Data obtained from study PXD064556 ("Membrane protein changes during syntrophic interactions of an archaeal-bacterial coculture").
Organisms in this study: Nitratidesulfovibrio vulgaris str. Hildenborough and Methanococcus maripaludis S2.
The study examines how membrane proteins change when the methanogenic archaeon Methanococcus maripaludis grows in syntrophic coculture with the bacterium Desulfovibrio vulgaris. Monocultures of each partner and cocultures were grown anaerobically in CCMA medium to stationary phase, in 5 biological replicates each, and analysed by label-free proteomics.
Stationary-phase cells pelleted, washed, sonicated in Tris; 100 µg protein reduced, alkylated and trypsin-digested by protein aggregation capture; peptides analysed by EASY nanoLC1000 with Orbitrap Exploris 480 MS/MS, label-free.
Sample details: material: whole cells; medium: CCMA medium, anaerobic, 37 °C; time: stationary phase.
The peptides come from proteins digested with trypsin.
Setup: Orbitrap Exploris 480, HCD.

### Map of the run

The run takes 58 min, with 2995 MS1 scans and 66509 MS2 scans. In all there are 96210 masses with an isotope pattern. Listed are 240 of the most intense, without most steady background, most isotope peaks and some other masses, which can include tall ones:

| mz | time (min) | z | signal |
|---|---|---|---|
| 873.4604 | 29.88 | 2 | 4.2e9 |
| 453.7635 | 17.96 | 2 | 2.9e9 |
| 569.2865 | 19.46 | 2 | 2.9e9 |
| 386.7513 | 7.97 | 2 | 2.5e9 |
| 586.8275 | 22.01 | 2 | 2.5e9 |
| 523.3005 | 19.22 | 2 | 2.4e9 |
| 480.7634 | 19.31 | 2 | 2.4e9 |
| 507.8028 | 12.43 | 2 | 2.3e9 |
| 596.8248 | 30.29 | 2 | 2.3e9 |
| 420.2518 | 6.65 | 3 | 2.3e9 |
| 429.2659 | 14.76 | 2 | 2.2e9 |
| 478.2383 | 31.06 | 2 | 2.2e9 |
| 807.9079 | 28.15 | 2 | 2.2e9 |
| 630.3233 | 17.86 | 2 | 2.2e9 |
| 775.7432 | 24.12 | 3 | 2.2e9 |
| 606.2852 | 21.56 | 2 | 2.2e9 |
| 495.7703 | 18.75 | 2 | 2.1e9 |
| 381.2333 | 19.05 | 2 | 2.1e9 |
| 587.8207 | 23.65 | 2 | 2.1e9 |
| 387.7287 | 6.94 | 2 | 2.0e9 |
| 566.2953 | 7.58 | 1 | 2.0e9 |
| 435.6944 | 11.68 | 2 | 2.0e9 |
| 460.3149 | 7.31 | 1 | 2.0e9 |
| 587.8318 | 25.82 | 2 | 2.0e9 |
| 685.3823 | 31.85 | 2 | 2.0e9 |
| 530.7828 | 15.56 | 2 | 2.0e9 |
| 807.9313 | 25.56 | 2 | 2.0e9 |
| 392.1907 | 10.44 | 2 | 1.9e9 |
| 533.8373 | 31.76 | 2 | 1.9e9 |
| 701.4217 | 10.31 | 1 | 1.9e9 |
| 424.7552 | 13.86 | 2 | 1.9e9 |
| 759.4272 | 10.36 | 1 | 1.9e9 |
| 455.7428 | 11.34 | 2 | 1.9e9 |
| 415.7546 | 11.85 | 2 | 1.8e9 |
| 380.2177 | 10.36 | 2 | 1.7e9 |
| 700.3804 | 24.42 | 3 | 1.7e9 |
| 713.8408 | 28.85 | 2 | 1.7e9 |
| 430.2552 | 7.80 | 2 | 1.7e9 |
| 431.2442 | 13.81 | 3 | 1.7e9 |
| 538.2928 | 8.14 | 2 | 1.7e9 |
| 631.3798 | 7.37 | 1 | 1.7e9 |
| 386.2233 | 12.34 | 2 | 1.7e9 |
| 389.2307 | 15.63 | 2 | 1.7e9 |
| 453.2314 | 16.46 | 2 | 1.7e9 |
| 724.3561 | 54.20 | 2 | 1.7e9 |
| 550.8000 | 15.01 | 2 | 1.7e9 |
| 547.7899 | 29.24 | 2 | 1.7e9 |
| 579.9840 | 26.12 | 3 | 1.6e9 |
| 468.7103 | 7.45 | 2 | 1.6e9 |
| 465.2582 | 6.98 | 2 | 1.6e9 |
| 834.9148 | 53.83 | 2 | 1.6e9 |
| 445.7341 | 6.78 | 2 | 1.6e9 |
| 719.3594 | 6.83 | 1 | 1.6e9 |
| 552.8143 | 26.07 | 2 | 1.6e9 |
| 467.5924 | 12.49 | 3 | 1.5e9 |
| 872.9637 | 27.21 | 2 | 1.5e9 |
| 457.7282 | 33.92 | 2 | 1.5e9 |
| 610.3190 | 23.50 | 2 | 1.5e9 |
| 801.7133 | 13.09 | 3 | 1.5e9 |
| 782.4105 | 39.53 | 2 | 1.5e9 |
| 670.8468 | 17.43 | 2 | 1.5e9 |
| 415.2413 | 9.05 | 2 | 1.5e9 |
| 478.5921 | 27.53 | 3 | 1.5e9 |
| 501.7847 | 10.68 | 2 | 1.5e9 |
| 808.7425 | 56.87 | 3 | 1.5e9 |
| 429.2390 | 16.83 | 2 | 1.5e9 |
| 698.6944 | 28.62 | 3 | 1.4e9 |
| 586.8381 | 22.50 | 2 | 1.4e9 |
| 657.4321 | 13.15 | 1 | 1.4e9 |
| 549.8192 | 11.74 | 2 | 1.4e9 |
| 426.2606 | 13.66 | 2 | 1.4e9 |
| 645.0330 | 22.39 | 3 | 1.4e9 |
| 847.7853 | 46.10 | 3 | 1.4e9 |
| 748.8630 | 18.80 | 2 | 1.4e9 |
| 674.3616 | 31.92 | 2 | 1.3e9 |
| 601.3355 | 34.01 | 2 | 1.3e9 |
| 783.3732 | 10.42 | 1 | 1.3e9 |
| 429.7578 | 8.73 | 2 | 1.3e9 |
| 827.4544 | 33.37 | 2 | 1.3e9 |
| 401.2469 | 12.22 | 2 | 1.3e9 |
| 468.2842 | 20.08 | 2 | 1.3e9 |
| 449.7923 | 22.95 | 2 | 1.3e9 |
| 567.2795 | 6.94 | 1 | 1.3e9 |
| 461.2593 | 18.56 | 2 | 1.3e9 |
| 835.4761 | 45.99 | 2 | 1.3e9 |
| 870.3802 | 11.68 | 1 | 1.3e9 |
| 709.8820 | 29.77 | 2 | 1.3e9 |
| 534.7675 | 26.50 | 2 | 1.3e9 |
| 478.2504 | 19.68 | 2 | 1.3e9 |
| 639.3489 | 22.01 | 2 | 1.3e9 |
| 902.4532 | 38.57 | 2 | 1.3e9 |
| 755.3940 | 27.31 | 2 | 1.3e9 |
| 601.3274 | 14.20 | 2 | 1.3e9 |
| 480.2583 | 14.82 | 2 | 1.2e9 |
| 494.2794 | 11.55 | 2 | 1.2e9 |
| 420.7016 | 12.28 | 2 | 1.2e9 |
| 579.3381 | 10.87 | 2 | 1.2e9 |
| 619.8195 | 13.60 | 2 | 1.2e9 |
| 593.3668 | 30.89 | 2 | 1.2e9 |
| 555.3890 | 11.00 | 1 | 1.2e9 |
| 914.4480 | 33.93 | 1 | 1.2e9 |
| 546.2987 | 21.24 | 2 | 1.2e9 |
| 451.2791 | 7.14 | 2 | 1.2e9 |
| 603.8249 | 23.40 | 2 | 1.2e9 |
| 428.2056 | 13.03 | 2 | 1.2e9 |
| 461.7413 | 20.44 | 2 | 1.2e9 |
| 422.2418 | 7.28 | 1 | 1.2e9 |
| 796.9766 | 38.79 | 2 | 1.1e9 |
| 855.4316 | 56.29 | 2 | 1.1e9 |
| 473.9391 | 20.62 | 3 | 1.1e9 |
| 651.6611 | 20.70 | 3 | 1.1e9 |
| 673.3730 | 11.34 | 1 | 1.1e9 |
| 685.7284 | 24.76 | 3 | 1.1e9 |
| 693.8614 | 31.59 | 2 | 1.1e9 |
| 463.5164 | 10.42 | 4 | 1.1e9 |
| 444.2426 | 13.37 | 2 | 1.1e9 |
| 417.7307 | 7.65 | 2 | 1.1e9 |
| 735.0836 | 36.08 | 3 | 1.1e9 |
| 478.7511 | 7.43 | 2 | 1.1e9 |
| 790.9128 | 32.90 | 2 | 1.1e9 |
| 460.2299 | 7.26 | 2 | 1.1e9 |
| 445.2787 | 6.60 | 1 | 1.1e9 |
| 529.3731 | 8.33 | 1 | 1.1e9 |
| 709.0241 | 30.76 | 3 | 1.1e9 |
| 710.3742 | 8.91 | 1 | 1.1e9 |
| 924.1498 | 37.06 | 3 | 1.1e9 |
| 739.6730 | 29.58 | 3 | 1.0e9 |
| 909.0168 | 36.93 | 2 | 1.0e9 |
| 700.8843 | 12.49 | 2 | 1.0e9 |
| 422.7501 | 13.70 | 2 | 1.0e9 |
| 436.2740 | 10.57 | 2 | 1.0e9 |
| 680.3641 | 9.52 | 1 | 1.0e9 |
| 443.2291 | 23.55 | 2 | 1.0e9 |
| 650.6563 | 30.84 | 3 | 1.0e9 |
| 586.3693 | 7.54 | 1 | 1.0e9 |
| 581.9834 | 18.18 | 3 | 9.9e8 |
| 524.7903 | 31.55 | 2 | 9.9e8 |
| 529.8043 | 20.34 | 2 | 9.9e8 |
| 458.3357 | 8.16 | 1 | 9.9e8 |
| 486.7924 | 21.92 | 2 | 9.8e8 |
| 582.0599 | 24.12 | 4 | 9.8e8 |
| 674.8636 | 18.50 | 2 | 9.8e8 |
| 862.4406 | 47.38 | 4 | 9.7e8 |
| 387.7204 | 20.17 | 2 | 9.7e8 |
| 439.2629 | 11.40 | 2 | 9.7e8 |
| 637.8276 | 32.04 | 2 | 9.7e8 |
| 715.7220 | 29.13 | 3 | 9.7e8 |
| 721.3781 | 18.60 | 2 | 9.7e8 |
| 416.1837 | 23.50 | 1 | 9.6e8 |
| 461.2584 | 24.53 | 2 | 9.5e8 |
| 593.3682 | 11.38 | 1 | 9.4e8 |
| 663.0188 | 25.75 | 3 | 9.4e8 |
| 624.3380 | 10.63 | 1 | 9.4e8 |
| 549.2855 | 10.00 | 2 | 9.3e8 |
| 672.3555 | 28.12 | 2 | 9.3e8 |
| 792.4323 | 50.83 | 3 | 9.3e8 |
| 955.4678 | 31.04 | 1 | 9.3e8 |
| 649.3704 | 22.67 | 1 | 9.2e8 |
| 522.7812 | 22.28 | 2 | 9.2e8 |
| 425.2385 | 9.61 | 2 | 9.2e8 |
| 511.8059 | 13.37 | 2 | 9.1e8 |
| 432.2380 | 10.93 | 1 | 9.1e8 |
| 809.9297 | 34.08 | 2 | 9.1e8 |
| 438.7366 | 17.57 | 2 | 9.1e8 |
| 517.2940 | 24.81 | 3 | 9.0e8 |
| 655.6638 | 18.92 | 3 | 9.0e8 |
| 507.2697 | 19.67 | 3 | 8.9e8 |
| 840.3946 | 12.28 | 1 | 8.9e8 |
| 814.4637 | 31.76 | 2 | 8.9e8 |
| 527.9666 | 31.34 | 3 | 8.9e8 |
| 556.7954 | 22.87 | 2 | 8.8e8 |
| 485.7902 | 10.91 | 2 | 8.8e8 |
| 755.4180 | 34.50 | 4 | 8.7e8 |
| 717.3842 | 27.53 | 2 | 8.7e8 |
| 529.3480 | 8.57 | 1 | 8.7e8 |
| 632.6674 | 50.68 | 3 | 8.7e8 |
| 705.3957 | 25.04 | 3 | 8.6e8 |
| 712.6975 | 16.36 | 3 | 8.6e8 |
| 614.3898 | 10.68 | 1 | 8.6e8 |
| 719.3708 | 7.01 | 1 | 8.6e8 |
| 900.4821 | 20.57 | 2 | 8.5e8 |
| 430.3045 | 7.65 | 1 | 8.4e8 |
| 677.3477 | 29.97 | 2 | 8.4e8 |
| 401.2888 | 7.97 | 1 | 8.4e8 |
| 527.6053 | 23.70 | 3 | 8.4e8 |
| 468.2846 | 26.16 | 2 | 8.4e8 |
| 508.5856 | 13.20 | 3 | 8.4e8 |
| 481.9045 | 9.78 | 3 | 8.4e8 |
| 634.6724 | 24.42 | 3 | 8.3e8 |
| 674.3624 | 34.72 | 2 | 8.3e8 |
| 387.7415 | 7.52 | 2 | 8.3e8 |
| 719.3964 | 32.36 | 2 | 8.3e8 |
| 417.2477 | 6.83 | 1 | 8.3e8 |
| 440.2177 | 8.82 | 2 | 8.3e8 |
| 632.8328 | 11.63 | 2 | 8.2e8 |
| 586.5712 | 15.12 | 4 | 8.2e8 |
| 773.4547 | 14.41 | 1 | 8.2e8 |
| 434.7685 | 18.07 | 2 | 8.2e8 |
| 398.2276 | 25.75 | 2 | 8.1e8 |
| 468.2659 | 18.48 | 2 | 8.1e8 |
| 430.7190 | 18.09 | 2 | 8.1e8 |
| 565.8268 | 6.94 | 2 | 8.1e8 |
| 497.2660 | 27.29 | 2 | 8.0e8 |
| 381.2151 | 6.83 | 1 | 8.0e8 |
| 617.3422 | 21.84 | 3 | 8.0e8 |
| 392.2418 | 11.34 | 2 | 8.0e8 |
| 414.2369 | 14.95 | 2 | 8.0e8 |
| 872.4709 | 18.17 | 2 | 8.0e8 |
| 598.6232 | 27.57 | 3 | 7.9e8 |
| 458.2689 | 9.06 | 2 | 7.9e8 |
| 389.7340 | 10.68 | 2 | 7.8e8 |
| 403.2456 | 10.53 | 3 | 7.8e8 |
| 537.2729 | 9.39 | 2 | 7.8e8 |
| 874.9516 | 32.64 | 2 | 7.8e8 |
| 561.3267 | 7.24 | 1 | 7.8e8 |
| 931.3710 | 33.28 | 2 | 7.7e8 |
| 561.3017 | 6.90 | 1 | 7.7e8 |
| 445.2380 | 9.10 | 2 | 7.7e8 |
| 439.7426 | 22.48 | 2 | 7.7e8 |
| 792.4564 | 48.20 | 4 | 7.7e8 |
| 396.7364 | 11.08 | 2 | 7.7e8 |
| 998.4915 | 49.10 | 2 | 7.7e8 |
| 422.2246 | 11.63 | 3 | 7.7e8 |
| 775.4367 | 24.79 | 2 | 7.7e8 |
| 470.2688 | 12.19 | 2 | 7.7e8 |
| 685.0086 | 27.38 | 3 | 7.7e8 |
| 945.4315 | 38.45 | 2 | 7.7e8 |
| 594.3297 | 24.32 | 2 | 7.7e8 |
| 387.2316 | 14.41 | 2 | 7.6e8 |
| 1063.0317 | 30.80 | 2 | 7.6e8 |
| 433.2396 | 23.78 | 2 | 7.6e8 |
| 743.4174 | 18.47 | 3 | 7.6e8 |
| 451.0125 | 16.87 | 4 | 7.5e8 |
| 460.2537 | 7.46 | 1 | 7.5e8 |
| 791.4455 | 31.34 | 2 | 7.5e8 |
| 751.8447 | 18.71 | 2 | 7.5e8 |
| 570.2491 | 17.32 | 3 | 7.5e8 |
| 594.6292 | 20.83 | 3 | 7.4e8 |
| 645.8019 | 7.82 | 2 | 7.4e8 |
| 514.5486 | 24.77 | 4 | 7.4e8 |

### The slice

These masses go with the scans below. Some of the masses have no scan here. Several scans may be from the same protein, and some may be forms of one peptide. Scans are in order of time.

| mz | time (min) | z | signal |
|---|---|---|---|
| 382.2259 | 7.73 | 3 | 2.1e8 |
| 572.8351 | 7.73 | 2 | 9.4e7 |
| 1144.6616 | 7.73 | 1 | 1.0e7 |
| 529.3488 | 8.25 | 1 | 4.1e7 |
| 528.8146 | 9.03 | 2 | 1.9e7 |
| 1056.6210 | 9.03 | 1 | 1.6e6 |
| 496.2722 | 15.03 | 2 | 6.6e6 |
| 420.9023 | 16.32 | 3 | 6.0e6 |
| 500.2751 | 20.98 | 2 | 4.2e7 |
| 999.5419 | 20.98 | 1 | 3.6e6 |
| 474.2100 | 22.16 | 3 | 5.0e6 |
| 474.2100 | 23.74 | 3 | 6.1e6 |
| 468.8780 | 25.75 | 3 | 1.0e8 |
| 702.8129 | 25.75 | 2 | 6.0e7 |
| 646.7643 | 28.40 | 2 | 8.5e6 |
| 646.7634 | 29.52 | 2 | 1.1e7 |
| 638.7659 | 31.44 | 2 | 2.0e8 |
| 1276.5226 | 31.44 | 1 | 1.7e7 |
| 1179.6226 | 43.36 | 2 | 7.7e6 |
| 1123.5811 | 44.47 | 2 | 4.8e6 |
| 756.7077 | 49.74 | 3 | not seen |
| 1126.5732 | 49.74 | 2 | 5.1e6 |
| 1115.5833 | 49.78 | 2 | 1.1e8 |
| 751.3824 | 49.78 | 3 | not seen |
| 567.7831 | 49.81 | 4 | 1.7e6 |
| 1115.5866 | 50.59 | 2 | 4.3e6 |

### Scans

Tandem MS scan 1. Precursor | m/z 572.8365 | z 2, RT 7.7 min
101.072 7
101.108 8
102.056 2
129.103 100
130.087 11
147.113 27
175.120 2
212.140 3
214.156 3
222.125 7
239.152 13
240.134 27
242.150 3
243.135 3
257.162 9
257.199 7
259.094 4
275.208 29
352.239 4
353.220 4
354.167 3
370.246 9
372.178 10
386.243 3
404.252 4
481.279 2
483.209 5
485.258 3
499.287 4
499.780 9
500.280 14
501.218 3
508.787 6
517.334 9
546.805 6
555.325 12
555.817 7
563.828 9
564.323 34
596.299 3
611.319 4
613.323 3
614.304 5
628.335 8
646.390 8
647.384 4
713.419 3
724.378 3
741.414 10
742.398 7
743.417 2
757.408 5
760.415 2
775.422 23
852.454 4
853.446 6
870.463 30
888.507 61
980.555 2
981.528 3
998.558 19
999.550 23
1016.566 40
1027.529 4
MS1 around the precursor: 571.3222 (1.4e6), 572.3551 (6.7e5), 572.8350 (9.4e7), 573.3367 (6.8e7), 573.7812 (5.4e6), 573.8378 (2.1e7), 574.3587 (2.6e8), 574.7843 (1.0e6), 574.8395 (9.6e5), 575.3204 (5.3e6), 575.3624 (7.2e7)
Matched peaks:
mz,ion
147.113,y1
275.208,y2
404.252,y3
517.334,y4
775.422,y6
888.507,y7
1016.566,y8
508.787,y8 2+
257.162,b2
370.246,b3
499.287,b4
628.335,b5
741.414,b6
870.463,b7
998.558,b8
499.780,b8 2+
129.103,y1-H2O
130.087,y1-NH3
257.199,y2-H2O
386.243,y3-H2O
757.408,y6-H2O
239.152,b2-H2O
240.134,b2-NH3
352.239,b3-H2O
353.220,b3-NH3
481.279,b4-H2O
852.454,b7-H2O
981.528,b8-NH3
101.108,a1
713.419,a6
563.828,precursor-H2O 2+
564.323,precursor-NH3 2+
214.156,QI-CO internal
242.150,QI internal
243.135,IE internal
259.094,EE internal
354.167,IEE-H2O internal
372.178,IEE internal
501.218,EELE internal
101.072,immonium Q
102.056,immonium E
ID: KQIEELEKK
Chance of being right: 0.99

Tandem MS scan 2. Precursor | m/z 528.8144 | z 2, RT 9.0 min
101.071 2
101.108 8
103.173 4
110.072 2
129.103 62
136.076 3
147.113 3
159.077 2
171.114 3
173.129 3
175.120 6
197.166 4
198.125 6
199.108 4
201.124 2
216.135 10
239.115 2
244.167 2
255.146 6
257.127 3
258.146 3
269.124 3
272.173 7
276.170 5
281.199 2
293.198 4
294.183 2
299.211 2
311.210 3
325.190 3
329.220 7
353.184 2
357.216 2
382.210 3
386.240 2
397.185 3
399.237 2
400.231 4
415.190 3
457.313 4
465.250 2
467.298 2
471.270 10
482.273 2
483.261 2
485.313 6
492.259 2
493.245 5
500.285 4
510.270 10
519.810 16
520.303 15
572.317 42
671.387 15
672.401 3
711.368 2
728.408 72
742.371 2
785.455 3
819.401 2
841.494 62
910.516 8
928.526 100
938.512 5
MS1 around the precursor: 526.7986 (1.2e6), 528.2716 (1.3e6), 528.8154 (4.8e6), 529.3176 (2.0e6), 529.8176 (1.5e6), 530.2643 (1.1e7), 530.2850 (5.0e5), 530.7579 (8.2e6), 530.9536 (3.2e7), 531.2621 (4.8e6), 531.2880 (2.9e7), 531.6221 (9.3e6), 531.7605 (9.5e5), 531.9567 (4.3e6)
Matched peaks:
mz,ion
175.120,y1
272.173,y2
400.231,y3
471.270,y4
572.317,y5
671.387,y6
728.408,y7
841.494,y8
928.526,y9
216.135,b2
329.220,b3
386.240,b4
485.313,b5
785.455,b8
255.146,y2-NH3
910.516,y9-H2O
198.125,b2-H2O
199.108,b2-NH3
311.210,b3-H2O
467.298,b5-H2O
101.108,a1
457.313,a5
519.810,precursor-H2O 2+
520.303,precursor-NH3 2+
171.114,LG internal
173.129,SL-CO internal
201.124,SL internal
258.146,SLG internal
357.216,SLGV internal
101.071,immonium Q
ID: KSLGVTAQPR
Chance of being right: 0.99

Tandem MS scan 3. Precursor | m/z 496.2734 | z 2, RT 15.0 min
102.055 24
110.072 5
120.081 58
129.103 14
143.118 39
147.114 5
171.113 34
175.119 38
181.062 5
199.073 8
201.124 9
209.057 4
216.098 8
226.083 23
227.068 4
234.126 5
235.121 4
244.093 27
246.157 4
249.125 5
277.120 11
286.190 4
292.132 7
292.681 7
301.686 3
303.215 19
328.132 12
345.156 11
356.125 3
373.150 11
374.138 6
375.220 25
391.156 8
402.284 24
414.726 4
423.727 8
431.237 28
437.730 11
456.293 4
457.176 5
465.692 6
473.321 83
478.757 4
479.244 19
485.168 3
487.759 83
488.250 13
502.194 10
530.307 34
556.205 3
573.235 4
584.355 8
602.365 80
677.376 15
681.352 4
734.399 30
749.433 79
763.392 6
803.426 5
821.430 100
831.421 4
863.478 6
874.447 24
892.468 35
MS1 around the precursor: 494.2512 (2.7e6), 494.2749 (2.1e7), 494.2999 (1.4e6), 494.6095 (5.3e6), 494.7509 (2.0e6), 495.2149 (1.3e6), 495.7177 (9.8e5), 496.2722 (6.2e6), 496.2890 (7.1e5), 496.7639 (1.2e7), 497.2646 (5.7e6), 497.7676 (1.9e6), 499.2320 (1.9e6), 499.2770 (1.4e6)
Matched peaks:
mz,ion
175.119,y1
246.157,y2
431.237,y4
530.307,y5
677.376,y6
734.399,y7
821.430,y8
892.468,y9
171.113,b2
803.426,y8-H2O
437.730,y9-H2O 2+
143.118,a2
487.759,precursor-NH3 2+
216.098,ASG internal
292.132,SGF internal
120.081,immonium F
ID: VASGFVNAAR
Chance of being right: 0.99

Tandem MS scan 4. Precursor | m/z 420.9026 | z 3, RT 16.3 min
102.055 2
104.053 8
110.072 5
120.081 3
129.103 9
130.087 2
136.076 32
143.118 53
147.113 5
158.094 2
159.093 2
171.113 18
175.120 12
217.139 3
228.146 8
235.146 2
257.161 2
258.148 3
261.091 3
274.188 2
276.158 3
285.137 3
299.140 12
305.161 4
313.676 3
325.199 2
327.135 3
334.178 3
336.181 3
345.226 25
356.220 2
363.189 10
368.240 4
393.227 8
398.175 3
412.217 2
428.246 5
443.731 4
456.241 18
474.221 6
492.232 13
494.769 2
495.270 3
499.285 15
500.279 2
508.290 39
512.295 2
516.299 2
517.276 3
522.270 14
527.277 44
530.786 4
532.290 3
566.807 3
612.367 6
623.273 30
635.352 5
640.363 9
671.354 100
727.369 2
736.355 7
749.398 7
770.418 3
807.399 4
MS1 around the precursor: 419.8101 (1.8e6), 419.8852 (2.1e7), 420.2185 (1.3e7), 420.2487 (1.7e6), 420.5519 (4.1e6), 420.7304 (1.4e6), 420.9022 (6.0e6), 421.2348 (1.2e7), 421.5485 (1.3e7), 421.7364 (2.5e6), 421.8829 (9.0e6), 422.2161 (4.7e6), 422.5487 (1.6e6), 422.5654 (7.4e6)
Matched peaks:
mz,ion
175.120,y1
393.227,y3
522.270,y4
635.352,y5
749.398,y6
443.731,y7 2+
566.807,y9 2+
512.295,b4
313.676,b5 2+
158.094,y1-NH3
305.161,y2-NH3
495.270,b4-NH3
102.055,immonium E
110.072,immonium H
120.081,immonium F
ID: KVFHNIEAFR
Chance of being right: 0.90
Probably co-isolated: RAPMAIMESEK, charge 3, m/z 421.55; its peaks: y1 147.113, b2 228.146, y2 276.158, b3 325.199, y3 363.189, b4 456.241, y4 492.232, b5 527.277, y5 623.273, b6 640.363, y6 736.355, y7 807.399

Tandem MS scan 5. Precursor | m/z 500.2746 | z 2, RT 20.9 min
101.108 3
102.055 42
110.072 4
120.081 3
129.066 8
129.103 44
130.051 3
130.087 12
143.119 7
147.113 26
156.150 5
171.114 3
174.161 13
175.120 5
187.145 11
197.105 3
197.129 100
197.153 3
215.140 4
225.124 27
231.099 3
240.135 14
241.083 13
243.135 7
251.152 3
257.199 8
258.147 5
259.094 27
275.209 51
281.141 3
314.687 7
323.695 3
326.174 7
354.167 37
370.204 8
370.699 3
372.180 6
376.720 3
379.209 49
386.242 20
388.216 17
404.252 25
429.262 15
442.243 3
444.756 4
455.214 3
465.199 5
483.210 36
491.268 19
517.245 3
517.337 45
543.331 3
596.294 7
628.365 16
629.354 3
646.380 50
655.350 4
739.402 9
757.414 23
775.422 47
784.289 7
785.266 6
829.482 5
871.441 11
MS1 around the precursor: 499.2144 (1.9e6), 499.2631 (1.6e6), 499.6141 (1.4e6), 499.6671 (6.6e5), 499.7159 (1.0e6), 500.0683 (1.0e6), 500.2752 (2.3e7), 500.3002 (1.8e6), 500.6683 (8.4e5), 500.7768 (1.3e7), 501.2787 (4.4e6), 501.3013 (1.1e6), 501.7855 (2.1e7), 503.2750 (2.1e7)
Compared with scan 1, this peptide measures about 145.12 Da lighter. The peaks in common include that scan's y1, y2, y3, y4 and y6. Shifted by that mass: that scan's b3 to 225.124 (b2 here), b4 to 354.167 (b3 here), b5 to 483.210 (b4 here), b6 to 596.294 (b5 here).
Matched peaks:
mz,ion
147.113,y1
275.209,y2
404.252,y3
517.337,y4
646.380,y5
323.695,y5 2+
775.422,y6
388.216,y6 2+
444.756,y7 2+
225.124,b2
354.167,b3
483.210,b4
596.294,b5
129.103,y1-H2O
130.087,y1-NH3
257.199,y2-H2O
386.242,y3-H2O
628.365,y5-H2O
629.354,y5-NH3
314.687,y5-H2O 2+
757.414,y6-H2O
379.209,y6-H2O 2+
465.199,b4-H2O
197.129,a2
326.174,a3
455.214,a4
491.268,precursor-H2O 2+
215.140,IE-CO internal
231.099,EE-CO internal
240.135,EK-H2O internal
241.083,EE-H2O internal
243.135,IE internal
258.147,EK internal
259.094,EE internal
372.180,IEE internal
101.108,immonium K
102.055,immonium E
ID: (-17.03)-QIEELEKK
Chance of being right: 0.99

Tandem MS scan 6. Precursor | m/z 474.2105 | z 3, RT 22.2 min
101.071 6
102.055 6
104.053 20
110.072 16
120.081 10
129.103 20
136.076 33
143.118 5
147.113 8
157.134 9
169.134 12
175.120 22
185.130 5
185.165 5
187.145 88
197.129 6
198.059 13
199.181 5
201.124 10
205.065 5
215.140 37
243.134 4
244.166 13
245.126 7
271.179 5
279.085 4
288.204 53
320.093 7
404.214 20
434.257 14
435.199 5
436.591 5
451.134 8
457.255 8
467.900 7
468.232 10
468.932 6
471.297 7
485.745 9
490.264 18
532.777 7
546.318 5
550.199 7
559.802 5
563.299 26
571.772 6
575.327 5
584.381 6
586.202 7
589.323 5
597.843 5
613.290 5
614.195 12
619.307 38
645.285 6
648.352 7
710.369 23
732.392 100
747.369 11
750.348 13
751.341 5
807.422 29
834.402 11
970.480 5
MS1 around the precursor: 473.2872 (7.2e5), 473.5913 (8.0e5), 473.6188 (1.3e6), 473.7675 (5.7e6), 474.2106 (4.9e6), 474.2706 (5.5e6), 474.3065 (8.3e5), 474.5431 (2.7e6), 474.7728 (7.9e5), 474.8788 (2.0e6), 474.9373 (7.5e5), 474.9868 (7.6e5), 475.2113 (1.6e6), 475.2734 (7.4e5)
Matched peaks:
mz,ion
147.113,y1
434.257,y3
563.299,y4
710.369,y5
807.422,y6
404.214,y6 2+
970.480,y7
485.745,y7 2+
571.772,y9 2+
645.285,y10 2+
279.085,b2
451.134,b4
614.195,b5
129.103,y1-H2O
613.290,y10-CH4SO 2+
550.199,b5-CH4SO
586.202,a5
320.093,M(+15.99)GD internal
102.055,immonium E
104.053,immonium M
120.081,immonium F
136.076,immonium Y
ID: MM(+15.99)GDYPFEMRK
Chance of being right: 0.75
Lower-ranked matches: M(+15.99)MGDYPFEMRK (0.25)
Too few site-determining ions to place the modification firmly.

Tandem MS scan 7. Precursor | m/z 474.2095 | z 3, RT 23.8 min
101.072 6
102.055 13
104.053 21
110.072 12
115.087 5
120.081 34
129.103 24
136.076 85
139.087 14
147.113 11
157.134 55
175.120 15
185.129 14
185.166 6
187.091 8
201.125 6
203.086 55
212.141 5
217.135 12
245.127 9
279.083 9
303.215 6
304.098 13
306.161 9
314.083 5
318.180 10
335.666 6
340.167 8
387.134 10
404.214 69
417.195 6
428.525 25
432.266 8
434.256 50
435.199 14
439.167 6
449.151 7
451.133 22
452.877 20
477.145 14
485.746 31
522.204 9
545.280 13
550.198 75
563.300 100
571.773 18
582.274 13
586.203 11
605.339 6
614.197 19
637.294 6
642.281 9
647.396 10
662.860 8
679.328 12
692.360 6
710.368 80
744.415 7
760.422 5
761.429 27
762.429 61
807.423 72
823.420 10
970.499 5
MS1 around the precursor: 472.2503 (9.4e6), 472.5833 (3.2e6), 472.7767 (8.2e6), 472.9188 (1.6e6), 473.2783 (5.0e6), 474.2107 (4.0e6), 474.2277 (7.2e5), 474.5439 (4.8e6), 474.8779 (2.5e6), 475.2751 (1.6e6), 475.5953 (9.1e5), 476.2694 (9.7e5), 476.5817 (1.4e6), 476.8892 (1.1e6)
Matched peaks:
mz,ion
147.113,y1
303.215,y2
434.256,y3
563.300,y4
710.368,y5
807.423,y6
404.214,y6 2+
485.746,y7 2+
571.773,y9 2+
637.294,y10 2+
279.083,b2
451.133,b4
614.197,b5
129.103,y1-H2O
692.360,y5-H2O
387.134,b4-CH4SO
550.198,b5-CH4SO
586.203,a5
452.877,precursor-CH4SO 3+
217.135,PF-CO internal
245.127,PF internal
304.098,MGD internal
417.195,EMR internal
102.055,immonium E
104.053,immonium M
120.081,immonium F
136.076,immonium Y
ID: M(+15.99)MGDYPFEMRK
Chance of being right: 0.95
Lower-ranked matches: MM(+15.99)GDYPFEMRK (0.05)
Too few site-determining ions to place the modification firmly.

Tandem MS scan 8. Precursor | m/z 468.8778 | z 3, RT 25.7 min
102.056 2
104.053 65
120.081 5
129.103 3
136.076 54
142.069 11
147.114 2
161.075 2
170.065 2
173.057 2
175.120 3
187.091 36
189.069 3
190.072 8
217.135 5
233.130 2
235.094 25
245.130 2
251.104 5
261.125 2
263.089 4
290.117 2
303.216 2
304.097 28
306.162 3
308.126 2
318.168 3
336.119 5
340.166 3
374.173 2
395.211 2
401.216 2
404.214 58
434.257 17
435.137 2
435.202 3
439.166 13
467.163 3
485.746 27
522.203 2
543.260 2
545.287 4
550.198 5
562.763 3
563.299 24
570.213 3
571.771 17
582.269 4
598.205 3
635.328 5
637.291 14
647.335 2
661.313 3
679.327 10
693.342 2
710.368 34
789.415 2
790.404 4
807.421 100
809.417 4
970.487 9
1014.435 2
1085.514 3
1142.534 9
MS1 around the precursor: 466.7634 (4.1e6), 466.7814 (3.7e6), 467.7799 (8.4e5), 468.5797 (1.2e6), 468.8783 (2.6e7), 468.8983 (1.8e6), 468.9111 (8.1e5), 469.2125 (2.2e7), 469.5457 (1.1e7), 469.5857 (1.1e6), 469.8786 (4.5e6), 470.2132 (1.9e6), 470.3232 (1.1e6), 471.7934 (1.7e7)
Relative to scan 7, the neutral mass is about 16.00 Da lighter. The peaks in common include that scan's y3, y4, y5, y6, y6 2+, y7 2+, y9 2+ and y10 2+. Moved by the same mass: that scan's b2 to 263.089, b4 to 435.137, b5 to 598.205.
Matched peaks:
mz,ion
147.114,y1
303.216,y2
434.257,y3
563.299,y4
710.368,y5
807.421,y6
404.214,y6 2+
970.487,y7
485.746,y7 2+
1085.514,y8
543.260,y8 2+
1142.534,y9
571.771,y9 2+
637.291,y10 2+
263.089,b2
435.137,b4
598.205,b5
129.103,y1-H2O
545.287,y4-H2O
693.342,y5-NH3
789.415,y6-H2O
395.211,y6-H2O 2+
562.763,y9-H2O 2+
235.094,a2
161.075,MG-CO internal
173.057,GD internal
189.069,MG internal
217.135,PF-CO internal
233.130,YP-CO internal
245.130,PF internal
261.125,YP internal
304.097,MGD internal
336.119,GDY internal
374.173,PFE internal
467.163,MGDY internal
661.313,PFEMR internal
102.056,immonium E
104.053,immonium M
120.081,immonium F
136.076,immonium Y
ID: MMGDYPFEMRK
Chance of being right: 0.99

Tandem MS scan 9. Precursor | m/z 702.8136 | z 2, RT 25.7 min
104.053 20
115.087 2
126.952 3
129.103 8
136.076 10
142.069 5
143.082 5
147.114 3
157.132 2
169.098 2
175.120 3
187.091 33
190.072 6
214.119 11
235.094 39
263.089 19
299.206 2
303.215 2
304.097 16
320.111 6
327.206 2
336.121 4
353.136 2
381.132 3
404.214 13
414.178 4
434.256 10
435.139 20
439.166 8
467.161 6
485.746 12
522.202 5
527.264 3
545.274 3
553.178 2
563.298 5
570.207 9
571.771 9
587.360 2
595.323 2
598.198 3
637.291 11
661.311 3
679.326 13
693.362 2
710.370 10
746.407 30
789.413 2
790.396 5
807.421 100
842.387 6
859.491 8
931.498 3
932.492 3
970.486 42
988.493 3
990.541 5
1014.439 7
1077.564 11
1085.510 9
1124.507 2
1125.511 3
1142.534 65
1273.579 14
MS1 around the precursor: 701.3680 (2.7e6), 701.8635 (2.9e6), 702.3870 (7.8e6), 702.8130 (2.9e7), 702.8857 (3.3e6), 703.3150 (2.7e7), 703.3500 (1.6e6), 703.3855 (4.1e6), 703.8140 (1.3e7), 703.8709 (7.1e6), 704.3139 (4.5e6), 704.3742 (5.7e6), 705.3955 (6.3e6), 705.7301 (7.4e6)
Same neutral mass as scan 8, at another charge and at about the same time. Recurring here: that scan's y6, y6 2+, y7, y7 2+, y8, y9, y9 2+ and y10 2+.
Matched peaks:
mz,ion
147.114,y1
303.215,y2
434.256,y3
563.298,y4
710.370,y5
807.421,y6
404.214,y6 2+
970.486,y7
485.746,y7 2+
1085.510,y8
1142.534,y9
571.771,y9 2+
1273.579,y10
637.291,y10 2+
263.089,b2
320.111,b3
435.139,b4
598.198,b5
129.103,y1-H2O
789.413,y6-H2O
790.396,y6-NH3
1125.511,y9-NH3
235.094,a2
570.207,a5
304.097,MGD internal
336.121,GDY internal
467.161,MGDY internal
661.311,PFEMR internal
104.053,immonium M
136.076,immonium Y
ID: MMGDYPFEMRK
Chance of being right: 0.99
Probably co-isolated: AAALSMIPTTTGAAK, charge 2, m/z 702.39; its peaks: b2 143.082, b3 214.119, b4 327.206, b6 545.274, y8 746.407, y9 859.491, y11 1077.564

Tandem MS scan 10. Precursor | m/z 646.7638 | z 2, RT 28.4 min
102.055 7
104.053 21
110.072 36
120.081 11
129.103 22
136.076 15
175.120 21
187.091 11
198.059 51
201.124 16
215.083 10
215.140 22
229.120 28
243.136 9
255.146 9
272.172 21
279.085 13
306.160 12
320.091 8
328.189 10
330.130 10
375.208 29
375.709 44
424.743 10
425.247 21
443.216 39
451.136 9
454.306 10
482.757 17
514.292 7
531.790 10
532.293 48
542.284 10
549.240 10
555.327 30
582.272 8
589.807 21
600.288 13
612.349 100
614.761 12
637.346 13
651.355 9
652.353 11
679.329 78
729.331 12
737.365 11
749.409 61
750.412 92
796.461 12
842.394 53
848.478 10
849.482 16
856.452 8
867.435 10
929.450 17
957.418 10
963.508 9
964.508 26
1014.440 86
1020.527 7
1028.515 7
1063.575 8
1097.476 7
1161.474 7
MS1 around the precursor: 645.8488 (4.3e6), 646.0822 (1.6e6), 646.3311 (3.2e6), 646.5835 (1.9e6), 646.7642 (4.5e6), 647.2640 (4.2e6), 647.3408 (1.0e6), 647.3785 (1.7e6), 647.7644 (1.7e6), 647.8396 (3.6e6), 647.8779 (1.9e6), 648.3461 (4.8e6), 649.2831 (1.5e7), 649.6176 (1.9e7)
Compared with scan 7, this peptide measures about 128.09 Da lighter. Shared peaks include scan 7's b2 and b4. Moved by the same mass: scan 7's y2 to 175.120 (y1 here), y3 to 306.160 (y2 here), y5 to 582.272 (y4 here), y6 to 679.329 (y5 here).
Matched peaks:
mz,ion
175.120,y1
306.160,y2
582.272,y4
679.329,y5
842.394,y6
957.418,y7
1014.440,y8
1161.474,y9
279.085,b2
451.136,b4
1097.476,y9-CH4SO
614.761,precursor-CH4SO 2+
320.091,M(+15.99)GD internal
102.055,immonium E
104.053,immonium M
120.081,immonium F
136.076,immonium Y
ID: MM(+15.99)GDYPFEMR
Chance of being right: 0.80
Lower-ranked matches: M(+15.99)MGDYPFEMR (0.20)
Too few site-determining ions to place the modification firmly.
Probably co-isolated: EILDSRGNPTIEVEVSLESGHSGR, charge 4, m/z 646.08; its peaks: b2 243.136, y6 600.288, y7 729.331, y9 929.450, y10 1028.515

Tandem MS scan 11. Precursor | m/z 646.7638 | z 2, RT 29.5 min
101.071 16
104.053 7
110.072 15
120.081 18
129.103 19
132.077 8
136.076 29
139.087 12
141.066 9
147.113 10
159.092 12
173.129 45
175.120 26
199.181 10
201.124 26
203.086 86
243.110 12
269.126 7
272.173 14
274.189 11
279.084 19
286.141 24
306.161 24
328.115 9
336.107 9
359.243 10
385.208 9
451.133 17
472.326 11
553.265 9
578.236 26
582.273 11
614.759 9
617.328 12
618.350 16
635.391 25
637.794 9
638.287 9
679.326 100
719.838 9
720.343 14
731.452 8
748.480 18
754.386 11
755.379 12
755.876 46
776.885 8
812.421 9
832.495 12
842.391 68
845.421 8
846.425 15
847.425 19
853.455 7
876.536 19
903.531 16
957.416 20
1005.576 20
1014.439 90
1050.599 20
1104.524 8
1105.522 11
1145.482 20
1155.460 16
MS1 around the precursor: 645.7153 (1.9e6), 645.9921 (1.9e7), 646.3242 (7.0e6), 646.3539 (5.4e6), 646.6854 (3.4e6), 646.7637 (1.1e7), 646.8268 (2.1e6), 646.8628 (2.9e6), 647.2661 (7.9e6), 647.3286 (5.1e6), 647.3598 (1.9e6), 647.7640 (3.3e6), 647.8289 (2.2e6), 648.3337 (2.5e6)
Relative to scan 7, this peptide measures about 128.09 Da lighter. The peaks in common include scan 7's b2 and b4. Moved by the same mass: that scan's y2 to 175.120 (y1 here), y3 to 306.161 (y2 here), y5 to 582.273 (y4 here), y6 to 679.326 (y5 here).
Matched peaks:
mz,ion
175.120,y1
306.161,y2
582.273,y4
679.326,y5
842.391,y6
957.416,y7
1014.439,y8
1145.482,y9
279.084,b2
336.107,b3
451.133,b4
614.759,precursor-CH4SO 2+
104.053,immonium M
120.081,immonium F
136.076,immonium Y
ID: M(+15.99)MGDYPFEMR
Chance of being right: 0.95
Probably co-isolated: ADVVLFWGSNPMHAHPR, charge 3, m/z 645.32; its peaks: y2 272.173, b3 286.141, b4 385.208, y5 617.328, y7 845.421

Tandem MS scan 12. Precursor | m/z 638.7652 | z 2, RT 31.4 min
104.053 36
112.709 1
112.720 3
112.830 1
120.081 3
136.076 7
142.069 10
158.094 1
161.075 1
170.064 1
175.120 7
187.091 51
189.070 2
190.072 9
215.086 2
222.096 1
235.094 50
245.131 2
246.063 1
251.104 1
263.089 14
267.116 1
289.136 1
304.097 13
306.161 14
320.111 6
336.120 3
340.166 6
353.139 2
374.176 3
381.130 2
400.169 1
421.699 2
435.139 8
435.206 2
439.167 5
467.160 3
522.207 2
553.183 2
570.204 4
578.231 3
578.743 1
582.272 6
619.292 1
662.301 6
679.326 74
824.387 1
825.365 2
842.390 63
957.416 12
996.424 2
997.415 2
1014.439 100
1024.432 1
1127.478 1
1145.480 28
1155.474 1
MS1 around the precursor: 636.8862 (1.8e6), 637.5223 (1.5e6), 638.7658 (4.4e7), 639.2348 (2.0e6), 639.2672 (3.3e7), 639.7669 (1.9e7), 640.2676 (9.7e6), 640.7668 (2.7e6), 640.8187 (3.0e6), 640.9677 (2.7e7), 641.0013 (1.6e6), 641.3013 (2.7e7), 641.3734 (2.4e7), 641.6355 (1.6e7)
Relative to scan 11, the neutral mass is about 16.00 Da lighter. The peaks in common include scan 11's y1, y2, y4, y5, y6, y7, y8 and y9. Shifted by that mass: scan 11's b2 to 263.089, b3 to 320.111, b4 to 435.139.
Matched peaks:
mz,ion
175.120,y1
306.161,y2
435.206,y3
582.272,y4
679.326,y5
340.166,y5 2+
842.390,y6
421.699,y6 2+
957.416,y7
1014.439,y8
1145.480,y9
263.089,b2
320.111,b3
435.139,b4
158.094,y1-NH3
289.136,y2-NH3
662.301,y5-NH3
824.387,y6-H2O
825.365,y6-NH3
996.424,y8-H2O
997.415,y8-NH3
1127.478,y9-H2O
235.094,a2
161.075,MG-CO internal
189.070,MG internal
245.131,PF internal
304.097,MGD internal
336.120,GDY internal
467.160,MGDY internal
104.053,immonium M
120.081,immonium F
136.076,immonium Y
ID: MMGDYPFEMR
Chance of being right: 0.99

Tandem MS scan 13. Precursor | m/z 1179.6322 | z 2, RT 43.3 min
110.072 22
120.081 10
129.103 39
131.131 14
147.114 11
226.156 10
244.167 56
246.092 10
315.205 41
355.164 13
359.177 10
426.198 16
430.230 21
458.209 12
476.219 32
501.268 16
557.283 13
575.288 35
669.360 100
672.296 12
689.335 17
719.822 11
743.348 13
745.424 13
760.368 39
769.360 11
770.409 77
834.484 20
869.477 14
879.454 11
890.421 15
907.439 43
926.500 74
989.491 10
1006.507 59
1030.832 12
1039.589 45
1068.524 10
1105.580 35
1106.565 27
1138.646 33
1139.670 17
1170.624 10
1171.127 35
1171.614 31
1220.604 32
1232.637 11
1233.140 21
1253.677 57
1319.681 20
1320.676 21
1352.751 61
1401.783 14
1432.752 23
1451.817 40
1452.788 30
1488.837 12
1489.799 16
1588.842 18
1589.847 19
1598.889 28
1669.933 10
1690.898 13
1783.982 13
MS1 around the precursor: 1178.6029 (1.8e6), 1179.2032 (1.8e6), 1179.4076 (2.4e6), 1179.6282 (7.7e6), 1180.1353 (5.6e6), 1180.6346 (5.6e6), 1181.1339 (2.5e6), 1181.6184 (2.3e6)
Matched peaks:
mz,ion
147.114,y1
244.167,y2
315.205,y3
430.230,y4
501.268,y5
669.360,y7
770.409,y8
869.477,y9
926.500,y10
1039.589,y11
1138.646,y12
1253.677,y13
1352.751,y14
1451.817,y15
1598.889,y16
1669.933,y17
1783.982,y18
476.219,b4
575.288,b5
689.335,b6
760.368,b7
907.439,b8
1006.507,b9
1105.580,b10
1220.604,b11
1319.681,b12
1432.752,b13
1588.842,b15
1106.565,b22 2+
129.103,y1-H2O
226.156,y2-H2O
458.209,b4-H2O
557.283,b5-H2O
743.348,b7-NH3
890.421,b8-NH3
989.491,b9-NH3
1170.624,precursor-H2O 2+
1171.127,precursor-NH3 2+
355.164,PAAD internal
426.198,PAADA internal
120.081,immonium F
1320.676,b12 M+1
1589.847,b15 M+1
ID: KTMDVNAFVVDVLGVTPAADAPK
Chance of being right: 0.99

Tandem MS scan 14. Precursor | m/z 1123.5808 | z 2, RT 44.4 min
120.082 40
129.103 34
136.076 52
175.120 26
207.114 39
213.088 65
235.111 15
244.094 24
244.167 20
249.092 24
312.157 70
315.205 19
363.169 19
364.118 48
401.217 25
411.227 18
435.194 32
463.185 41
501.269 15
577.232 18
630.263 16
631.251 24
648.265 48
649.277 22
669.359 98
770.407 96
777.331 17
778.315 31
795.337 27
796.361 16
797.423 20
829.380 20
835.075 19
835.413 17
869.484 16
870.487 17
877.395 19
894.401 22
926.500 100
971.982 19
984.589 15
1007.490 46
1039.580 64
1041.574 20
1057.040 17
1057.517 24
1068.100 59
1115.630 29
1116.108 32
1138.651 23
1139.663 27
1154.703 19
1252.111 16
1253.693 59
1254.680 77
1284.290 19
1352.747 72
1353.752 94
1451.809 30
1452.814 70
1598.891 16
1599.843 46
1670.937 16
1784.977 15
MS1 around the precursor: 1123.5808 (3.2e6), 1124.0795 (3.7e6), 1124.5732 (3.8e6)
Compared with scan 13, the neutral mass is about 112.10 Da lighter. The peaks in common include scan 13's y9, y10, y11, y12, y13, y14, y15 and y16. Moved by the same mass: scan 13's b4 to 364.118 (b3 here), b5 to 463.185 (b4 here), b6 to 577.232 (b5 here), b7 to 648.265 (b6 here), b8 to 795.337 (b7 here).
Matched peaks:
mz,ion
244.167,y2
315.205,y3
501.269,y5
669.359,y7
770.407,y8
869.484,y9
926.500,y10
1039.580,y11
1138.651,y12
1253.693,y13
1352.747,y14
1451.809,y15
1598.891,y16
249.092,b2
364.118,b3
463.185,b4
577.232,b5
648.265,b6
795.337,b7
894.401,b8
129.103,y1-H2O
630.263,b6-H2O
631.251,b6-NH3
777.331,b7-H2O
778.315,b7-NH3
435.194,a4
120.082,immonium F
870.487,y9 M+1
1139.663,y12 M+1
1353.752,y14 M+1
ID: TM(+15.99)DVNAFVVDVLGVTPAADAPK
Chance of being right: 0.99

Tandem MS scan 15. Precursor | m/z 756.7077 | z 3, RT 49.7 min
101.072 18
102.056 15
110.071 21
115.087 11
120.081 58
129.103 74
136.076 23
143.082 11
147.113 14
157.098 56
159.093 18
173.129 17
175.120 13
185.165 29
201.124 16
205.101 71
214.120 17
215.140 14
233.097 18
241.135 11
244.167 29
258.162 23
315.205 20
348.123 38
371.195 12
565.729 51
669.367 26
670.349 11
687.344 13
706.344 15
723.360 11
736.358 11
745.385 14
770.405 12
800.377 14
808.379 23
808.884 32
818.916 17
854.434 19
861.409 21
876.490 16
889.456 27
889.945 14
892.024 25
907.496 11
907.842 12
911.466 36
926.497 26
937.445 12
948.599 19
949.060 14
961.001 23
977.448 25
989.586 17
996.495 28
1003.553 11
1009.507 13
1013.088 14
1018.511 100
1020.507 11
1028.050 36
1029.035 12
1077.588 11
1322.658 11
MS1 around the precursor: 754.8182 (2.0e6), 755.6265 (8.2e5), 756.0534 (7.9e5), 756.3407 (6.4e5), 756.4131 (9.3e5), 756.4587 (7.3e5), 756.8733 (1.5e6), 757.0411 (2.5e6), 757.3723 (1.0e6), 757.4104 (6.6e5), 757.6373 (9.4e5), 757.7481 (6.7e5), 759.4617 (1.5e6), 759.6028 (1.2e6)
Relative to scan 14, the neutral mass is about 21.95 Da heavier. Recurring here: that scan's y2, y3, y7, y8 and y10.
Matched peaks:
mz,ion
147.113,y1
244.167,y2
315.205,y3
669.367,y7
770.405,y8
926.497,y10
745.385,y15 2+
818.916,y16 2+
854.434,y17 2+
911.466,y18 2+
961.001,y19 2+
1018.511,y20 2+
233.097,b2
348.123,b3
129.103,y1-H2O
687.344,y14-NH3 2+
1009.507,y20-H2O 2+
205.101,a2
120.081,immonium F
ID: TMDVNAFVVDVLGVTPAADAPK + a calcium ion in place of two protons (+37.947 Da) (site open)
Chance of being right: 0.90

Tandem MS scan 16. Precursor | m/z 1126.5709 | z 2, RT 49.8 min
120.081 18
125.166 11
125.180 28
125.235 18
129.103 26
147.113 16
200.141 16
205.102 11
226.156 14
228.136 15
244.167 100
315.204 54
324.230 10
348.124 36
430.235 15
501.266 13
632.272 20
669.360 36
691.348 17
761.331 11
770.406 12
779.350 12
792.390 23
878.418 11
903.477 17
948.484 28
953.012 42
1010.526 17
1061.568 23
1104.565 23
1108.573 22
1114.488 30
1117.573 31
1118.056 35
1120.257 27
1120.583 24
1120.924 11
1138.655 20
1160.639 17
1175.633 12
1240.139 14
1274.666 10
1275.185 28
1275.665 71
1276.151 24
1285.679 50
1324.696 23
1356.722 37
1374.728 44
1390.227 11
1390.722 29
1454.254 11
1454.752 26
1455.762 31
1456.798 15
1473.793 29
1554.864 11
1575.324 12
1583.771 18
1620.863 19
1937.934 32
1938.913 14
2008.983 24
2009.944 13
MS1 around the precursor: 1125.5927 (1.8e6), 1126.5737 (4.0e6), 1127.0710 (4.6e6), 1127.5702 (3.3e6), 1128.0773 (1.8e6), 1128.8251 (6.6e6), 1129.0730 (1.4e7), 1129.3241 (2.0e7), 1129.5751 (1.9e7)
Relative to scan 14, the neutral mass is about 5.98 Da heavier. Recurring here: that scan's y2, y3, y5, y7, y8 and y12.
Matched peaks:
mz,ion
147.113,y1
244.167,y2
315.204,y3
430.235,y4
501.266,y5
669.360,y7
770.406,y8
1138.655,y12
1275.665,y13
1374.728,y14
1473.793,y15
1620.863,y16
903.477,y18 2+
953.012,y19 2+
1010.526,y20 2+
348.124,b3
632.272,b6
779.350,b7
878.418,b8
1114.488,b10
1583.771,b15
1937.934,b19
2008.983,b20
129.103,y1-H2O
226.156,y2-H2O
1356.722,y14-H2O
761.331,b7-H2O
205.102,a2
1117.573,precursor-H2O 2+
1118.056,precursor-NH3 2+
120.081,immonium F
ID: TMDVNAFVVDVLGVTPAADAPK with a sodium ion in place of a proton (+21.982 Da) (unlocalised)
Chance of being right: 0.90

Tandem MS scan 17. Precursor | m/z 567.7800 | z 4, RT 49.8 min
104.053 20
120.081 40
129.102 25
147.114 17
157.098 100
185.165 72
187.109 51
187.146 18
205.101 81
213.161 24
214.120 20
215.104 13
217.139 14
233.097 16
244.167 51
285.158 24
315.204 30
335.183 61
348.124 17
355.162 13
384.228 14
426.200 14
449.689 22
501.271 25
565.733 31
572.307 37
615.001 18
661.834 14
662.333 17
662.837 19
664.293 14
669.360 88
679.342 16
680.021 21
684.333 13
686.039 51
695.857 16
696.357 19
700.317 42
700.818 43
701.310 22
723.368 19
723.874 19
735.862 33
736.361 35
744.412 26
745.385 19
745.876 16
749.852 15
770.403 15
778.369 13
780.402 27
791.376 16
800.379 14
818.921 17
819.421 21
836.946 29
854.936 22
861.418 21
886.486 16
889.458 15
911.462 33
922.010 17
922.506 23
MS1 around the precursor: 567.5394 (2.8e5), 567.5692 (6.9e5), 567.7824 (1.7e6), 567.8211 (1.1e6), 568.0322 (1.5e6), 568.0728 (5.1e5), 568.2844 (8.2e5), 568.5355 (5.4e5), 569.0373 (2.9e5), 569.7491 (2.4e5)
Same neutral mass as scan 15, at another charge and at about the same time. The peaks in common include scan 15's y1, y2, y3, y7, y8, y15 2+, y16 2+ and y18 2+.
Matched peaks:
mz,ion
147.114,y1
244.167,y2
315.204,y3
501.271,y5
572.307,y6
669.360,y7
335.183,y7 2+
770.403,y8
695.857,y14 2+
745.385,y15 2+
818.921,y16 2+
911.462,y18 2+
233.097,b2
348.124,b3
129.102,y1-H2O
205.101,a2
285.158,VNA internal
355.162,PAAD internal
426.200,PAADA internal
104.053,immonium M
120.081,immonium F
696.357,y14 2+ M+1
819.421,y16 2+ M+1
ID: TMDVNAFVVDVLGVTPAADAPK plus a calcium ion in place of two protons (+37.947 Da), site not determined
Chance of being right: 0.90

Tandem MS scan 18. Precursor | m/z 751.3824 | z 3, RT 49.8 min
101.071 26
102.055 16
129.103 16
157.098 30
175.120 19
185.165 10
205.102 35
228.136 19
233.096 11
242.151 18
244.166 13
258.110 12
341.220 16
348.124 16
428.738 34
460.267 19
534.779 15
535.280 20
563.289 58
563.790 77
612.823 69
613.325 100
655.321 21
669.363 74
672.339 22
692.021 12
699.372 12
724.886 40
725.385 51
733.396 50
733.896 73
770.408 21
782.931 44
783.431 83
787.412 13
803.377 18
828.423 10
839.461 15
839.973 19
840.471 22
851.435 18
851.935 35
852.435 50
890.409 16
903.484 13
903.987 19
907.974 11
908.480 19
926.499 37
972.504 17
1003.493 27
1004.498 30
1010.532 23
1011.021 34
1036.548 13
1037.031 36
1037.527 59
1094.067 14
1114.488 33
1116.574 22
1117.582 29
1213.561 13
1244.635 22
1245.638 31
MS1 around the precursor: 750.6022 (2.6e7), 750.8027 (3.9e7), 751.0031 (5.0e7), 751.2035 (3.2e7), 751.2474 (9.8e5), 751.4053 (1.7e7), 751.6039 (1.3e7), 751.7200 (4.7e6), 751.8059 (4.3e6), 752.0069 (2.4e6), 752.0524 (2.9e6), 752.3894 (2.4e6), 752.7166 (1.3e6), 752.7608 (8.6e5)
Matched peaks:
mz,ion
244.166,y2
669.363,y7
770.408,y8
926.499,y10
903.484,y18 2+
1010.532,y20 2+
233.096,b2
348.124,b3
1114.488,b10
1213.561,b11
129.103,y1-H2O
908.480,y10-H2O
205.102,a2
903.987,y18 2+ M+1
ID: TMDVNAFVVDVLGVTPAADAPK with a sodium ion in place of a proton (+21.982 Da) (unlocalised)
Chance of being right: 0.40

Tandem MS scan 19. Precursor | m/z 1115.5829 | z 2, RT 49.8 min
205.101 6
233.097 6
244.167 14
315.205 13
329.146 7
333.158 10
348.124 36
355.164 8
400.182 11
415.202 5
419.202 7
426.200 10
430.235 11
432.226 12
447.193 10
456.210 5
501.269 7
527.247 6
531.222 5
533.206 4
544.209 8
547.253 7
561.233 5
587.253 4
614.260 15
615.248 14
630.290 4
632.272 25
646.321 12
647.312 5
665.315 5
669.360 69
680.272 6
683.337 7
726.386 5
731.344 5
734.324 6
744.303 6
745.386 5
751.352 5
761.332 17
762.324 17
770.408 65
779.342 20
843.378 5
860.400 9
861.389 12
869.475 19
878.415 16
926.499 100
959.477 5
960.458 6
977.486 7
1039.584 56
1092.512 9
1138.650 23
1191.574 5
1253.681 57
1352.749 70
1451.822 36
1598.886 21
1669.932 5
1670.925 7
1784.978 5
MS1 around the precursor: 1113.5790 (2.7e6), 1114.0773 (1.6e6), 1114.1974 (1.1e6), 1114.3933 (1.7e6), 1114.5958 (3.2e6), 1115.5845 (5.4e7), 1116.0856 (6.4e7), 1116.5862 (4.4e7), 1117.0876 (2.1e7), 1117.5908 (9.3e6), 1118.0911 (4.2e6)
Compared with scan 14, this peptide measures about 16.00 Da lighter. The peaks in common include that scan's y9, y10, y11, y12, y13, y14, y15 and y16. Shifted by that mass: that scan's b2 to 233.097, b3 to 348.124, b4 to 447.193, b5 to 561.233, b6 to 632.272.
Matched peaks:
mz,ion
244.167,y2
315.205,y3
430.235,y4
501.269,y5
669.360,y7
770.408,y8
869.475,y9
926.499,y10
1039.584,y11
1138.650,y12
1253.681,y13
1352.749,y14
1451.822,y15
1598.886,y16
1669.932,y17
233.097,b2
348.124,b3
447.193,b4
561.233,b5
632.272,b6
779.342,b7
878.415,b8
977.486,b9
1092.512,b10
1191.574,b11
544.209,b5-NH3
614.260,b6-H2O
615.248,b6-NH3
761.332,b7-H2O
762.324,b7-NH3
860.400,b8-H2O
861.389,b8-NH3
959.477,b9-H2O
960.458,b9-NH3
205.101,a2
751.352,a7
329.146,DVN internal
333.158,NAF internal
355.164,PAAD internal
400.182,DVNA internal
426.200,PAADA internal
432.226,VNAF internal
1670.925,y17 M+1
ID: TMDVNAFVVDVLGVTPAADAPK
Chance of being right: 0.99

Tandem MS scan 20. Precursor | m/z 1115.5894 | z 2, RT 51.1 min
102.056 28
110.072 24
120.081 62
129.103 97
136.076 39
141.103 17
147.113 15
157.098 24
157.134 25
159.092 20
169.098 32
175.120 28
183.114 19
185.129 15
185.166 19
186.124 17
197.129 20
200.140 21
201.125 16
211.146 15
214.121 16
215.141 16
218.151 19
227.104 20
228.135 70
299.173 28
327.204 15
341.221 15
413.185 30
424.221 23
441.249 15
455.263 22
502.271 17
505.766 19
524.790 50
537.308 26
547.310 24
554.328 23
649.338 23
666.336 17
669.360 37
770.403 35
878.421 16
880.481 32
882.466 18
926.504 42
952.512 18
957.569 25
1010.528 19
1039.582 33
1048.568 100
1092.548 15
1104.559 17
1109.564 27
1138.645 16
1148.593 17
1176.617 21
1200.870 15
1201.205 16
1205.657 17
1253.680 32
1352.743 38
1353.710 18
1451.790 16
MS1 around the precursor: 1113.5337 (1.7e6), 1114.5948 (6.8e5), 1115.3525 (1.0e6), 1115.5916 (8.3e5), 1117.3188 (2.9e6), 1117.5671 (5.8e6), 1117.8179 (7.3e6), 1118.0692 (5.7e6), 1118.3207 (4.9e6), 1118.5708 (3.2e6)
The same precursor as scan 19. Shared peaks include that scan's y7, y8, y10, y11, y12, y13, y14 and y15.
Matched peaks:
mz,ion
147.113,y1
669.360,y7
770.403,y8
926.504,y10
1039.582,y11
1138.645,y12
1253.680,y13
1352.743,y14
1451.790,y15
878.421,b8
129.103,y1-H2O
120.081,immonium F
ID: TMDVNAFVVDVLGVTPAADAPK
Chance of being right: 0.90

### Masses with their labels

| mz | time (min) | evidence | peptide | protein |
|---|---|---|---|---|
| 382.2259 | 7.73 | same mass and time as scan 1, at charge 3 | KQIEELEKK | Glycolate oxidase iron-sulfur subunit (Q726S8) |
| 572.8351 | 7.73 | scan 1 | KQIEELEKK | Glycolate oxidase iron-sulfur subunit (Q726S8) |
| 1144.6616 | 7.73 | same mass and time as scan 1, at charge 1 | KQIEELEKK | Glycolate oxidase iron-sulfur subunit (Q726S8) |
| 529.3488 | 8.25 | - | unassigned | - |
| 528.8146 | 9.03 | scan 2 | KSLGVTAQPR | Glycolate oxidase iron-sulfur subunit (Q726S8) |
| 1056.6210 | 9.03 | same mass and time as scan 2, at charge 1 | KSLGVTAQPR | Glycolate oxidase iron-sulfur subunit (Q726S8) |
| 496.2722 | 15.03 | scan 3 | VASGFVNAAR | Radical SAM domain protein (Q726T8) |
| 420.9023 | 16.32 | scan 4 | KVFHNIEAFR | Radical SAM domain protein (Q726T8) |
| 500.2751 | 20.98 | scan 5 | (-17.03)-QIEELEKK | Glycolate oxidase iron-sulfur subunit (Q726S8) |
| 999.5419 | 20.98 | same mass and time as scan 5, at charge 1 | (-17.03)-QIEELEKK | Glycolate oxidase iron-sulfur subunit (Q726S8) |
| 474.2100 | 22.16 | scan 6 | MM(+15.99)GDYPFEMRK (site uncertain) | Glycolate oxidase iron-sulfur subunit (Q726S8) |
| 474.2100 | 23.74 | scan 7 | M(+15.99)MGDYPFEMRK (site uncertain) | Glycolate oxidase iron-sulfur subunit (Q726S8) |
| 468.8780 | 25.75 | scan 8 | MMGDYPFEMRK | Glycolate oxidase iron-sulfur subunit (Q726S8) |
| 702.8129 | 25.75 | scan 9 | MMGDYPFEMRK | Glycolate oxidase iron-sulfur subunit (Q726S8) |
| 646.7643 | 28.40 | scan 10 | MM(+15.99)GDYPFEMR (site uncertain) | Glycolate oxidase iron-sulfur subunit (Q726S8) |
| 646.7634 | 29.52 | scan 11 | M(+15.99)MGDYPFEMR | Glycolate oxidase iron-sulfur subunit (Q726S8) |
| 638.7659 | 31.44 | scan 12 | MMGDYPFEMR | Glycolate oxidase iron-sulfur subunit (Q726S8) |
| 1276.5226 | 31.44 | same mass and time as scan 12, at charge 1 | MMGDYPFEMR | Glycolate oxidase iron-sulfur subunit (Q726S8) |
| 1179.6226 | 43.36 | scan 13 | KTMDVNAFVVDVLGVTPAADAPK | Glycolate oxidase iron-sulfur subunit (Q726S8) |
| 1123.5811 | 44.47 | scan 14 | TM(+15.99)DVNAFVVDVLGVTPAADAPK | Glycolate oxidase iron-sulfur subunit (Q726S8) |
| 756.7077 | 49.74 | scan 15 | TMDVNAFVVDVLGVTPAADAPK, carrying a calcium ion in place of two protons (+37.947 Da) at an undetermined site | Glycolate oxidase iron-sulfur subunit (Q726S8) |
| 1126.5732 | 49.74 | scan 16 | TMDVNAFVVDVLGVTPAADAPK and a sodium ion in place of a proton (+21.982 Da), position not fixed by the fragments | Glycolate oxidase iron-sulfur subunit (Q726S8) |
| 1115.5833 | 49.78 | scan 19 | TMDVNAFVVDVLGVTPAADAPK | Glycolate oxidase iron-sulfur subunit (Q726S8) |
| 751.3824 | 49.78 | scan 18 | TMDVNAFVVDVLGVTPAADAPK and a sodium ion in place of a proton (+21.982 Da), position not fixed by the fragments (only a guess) | Glycolate oxidase iron-sulfur subunit (Q726S8), if the peptide is right |
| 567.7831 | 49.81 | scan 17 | TMDVNAFVVDVLGVTPAADAPK, carrying a calcium ion in place of two protons (+37.947 Da) at an undetermined site | Glycolate oxidase iron-sulfur subunit (Q726S8) |
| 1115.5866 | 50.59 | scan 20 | TMDVNAFVVDVLGVTPAADAPK | Glycolate oxidase iron-sulfur subunit (Q726S8) |

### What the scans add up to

- Scans 1, 2, 5, 6, 7, 8, 9, 10, 11, 12, 13, 14, 15, 16, 17, 19 and 20: 7 peptides of Glycolate oxidase iron-sulfur subunit (DVU_3028, Q726S8, Nitratidesulfovibrio vulgaris). These scans cover residues 268-308 and 323-332 of its 422 residues. Scan 18 may belong here too.
- Scans 3 and 4: 2 peptides of Radical SAM domain protein (DVU_3018, Q726T8, Nitratidesulfovibrio vulgaris). These scans cover residues 65-74 and 211-220 of its 377 residues.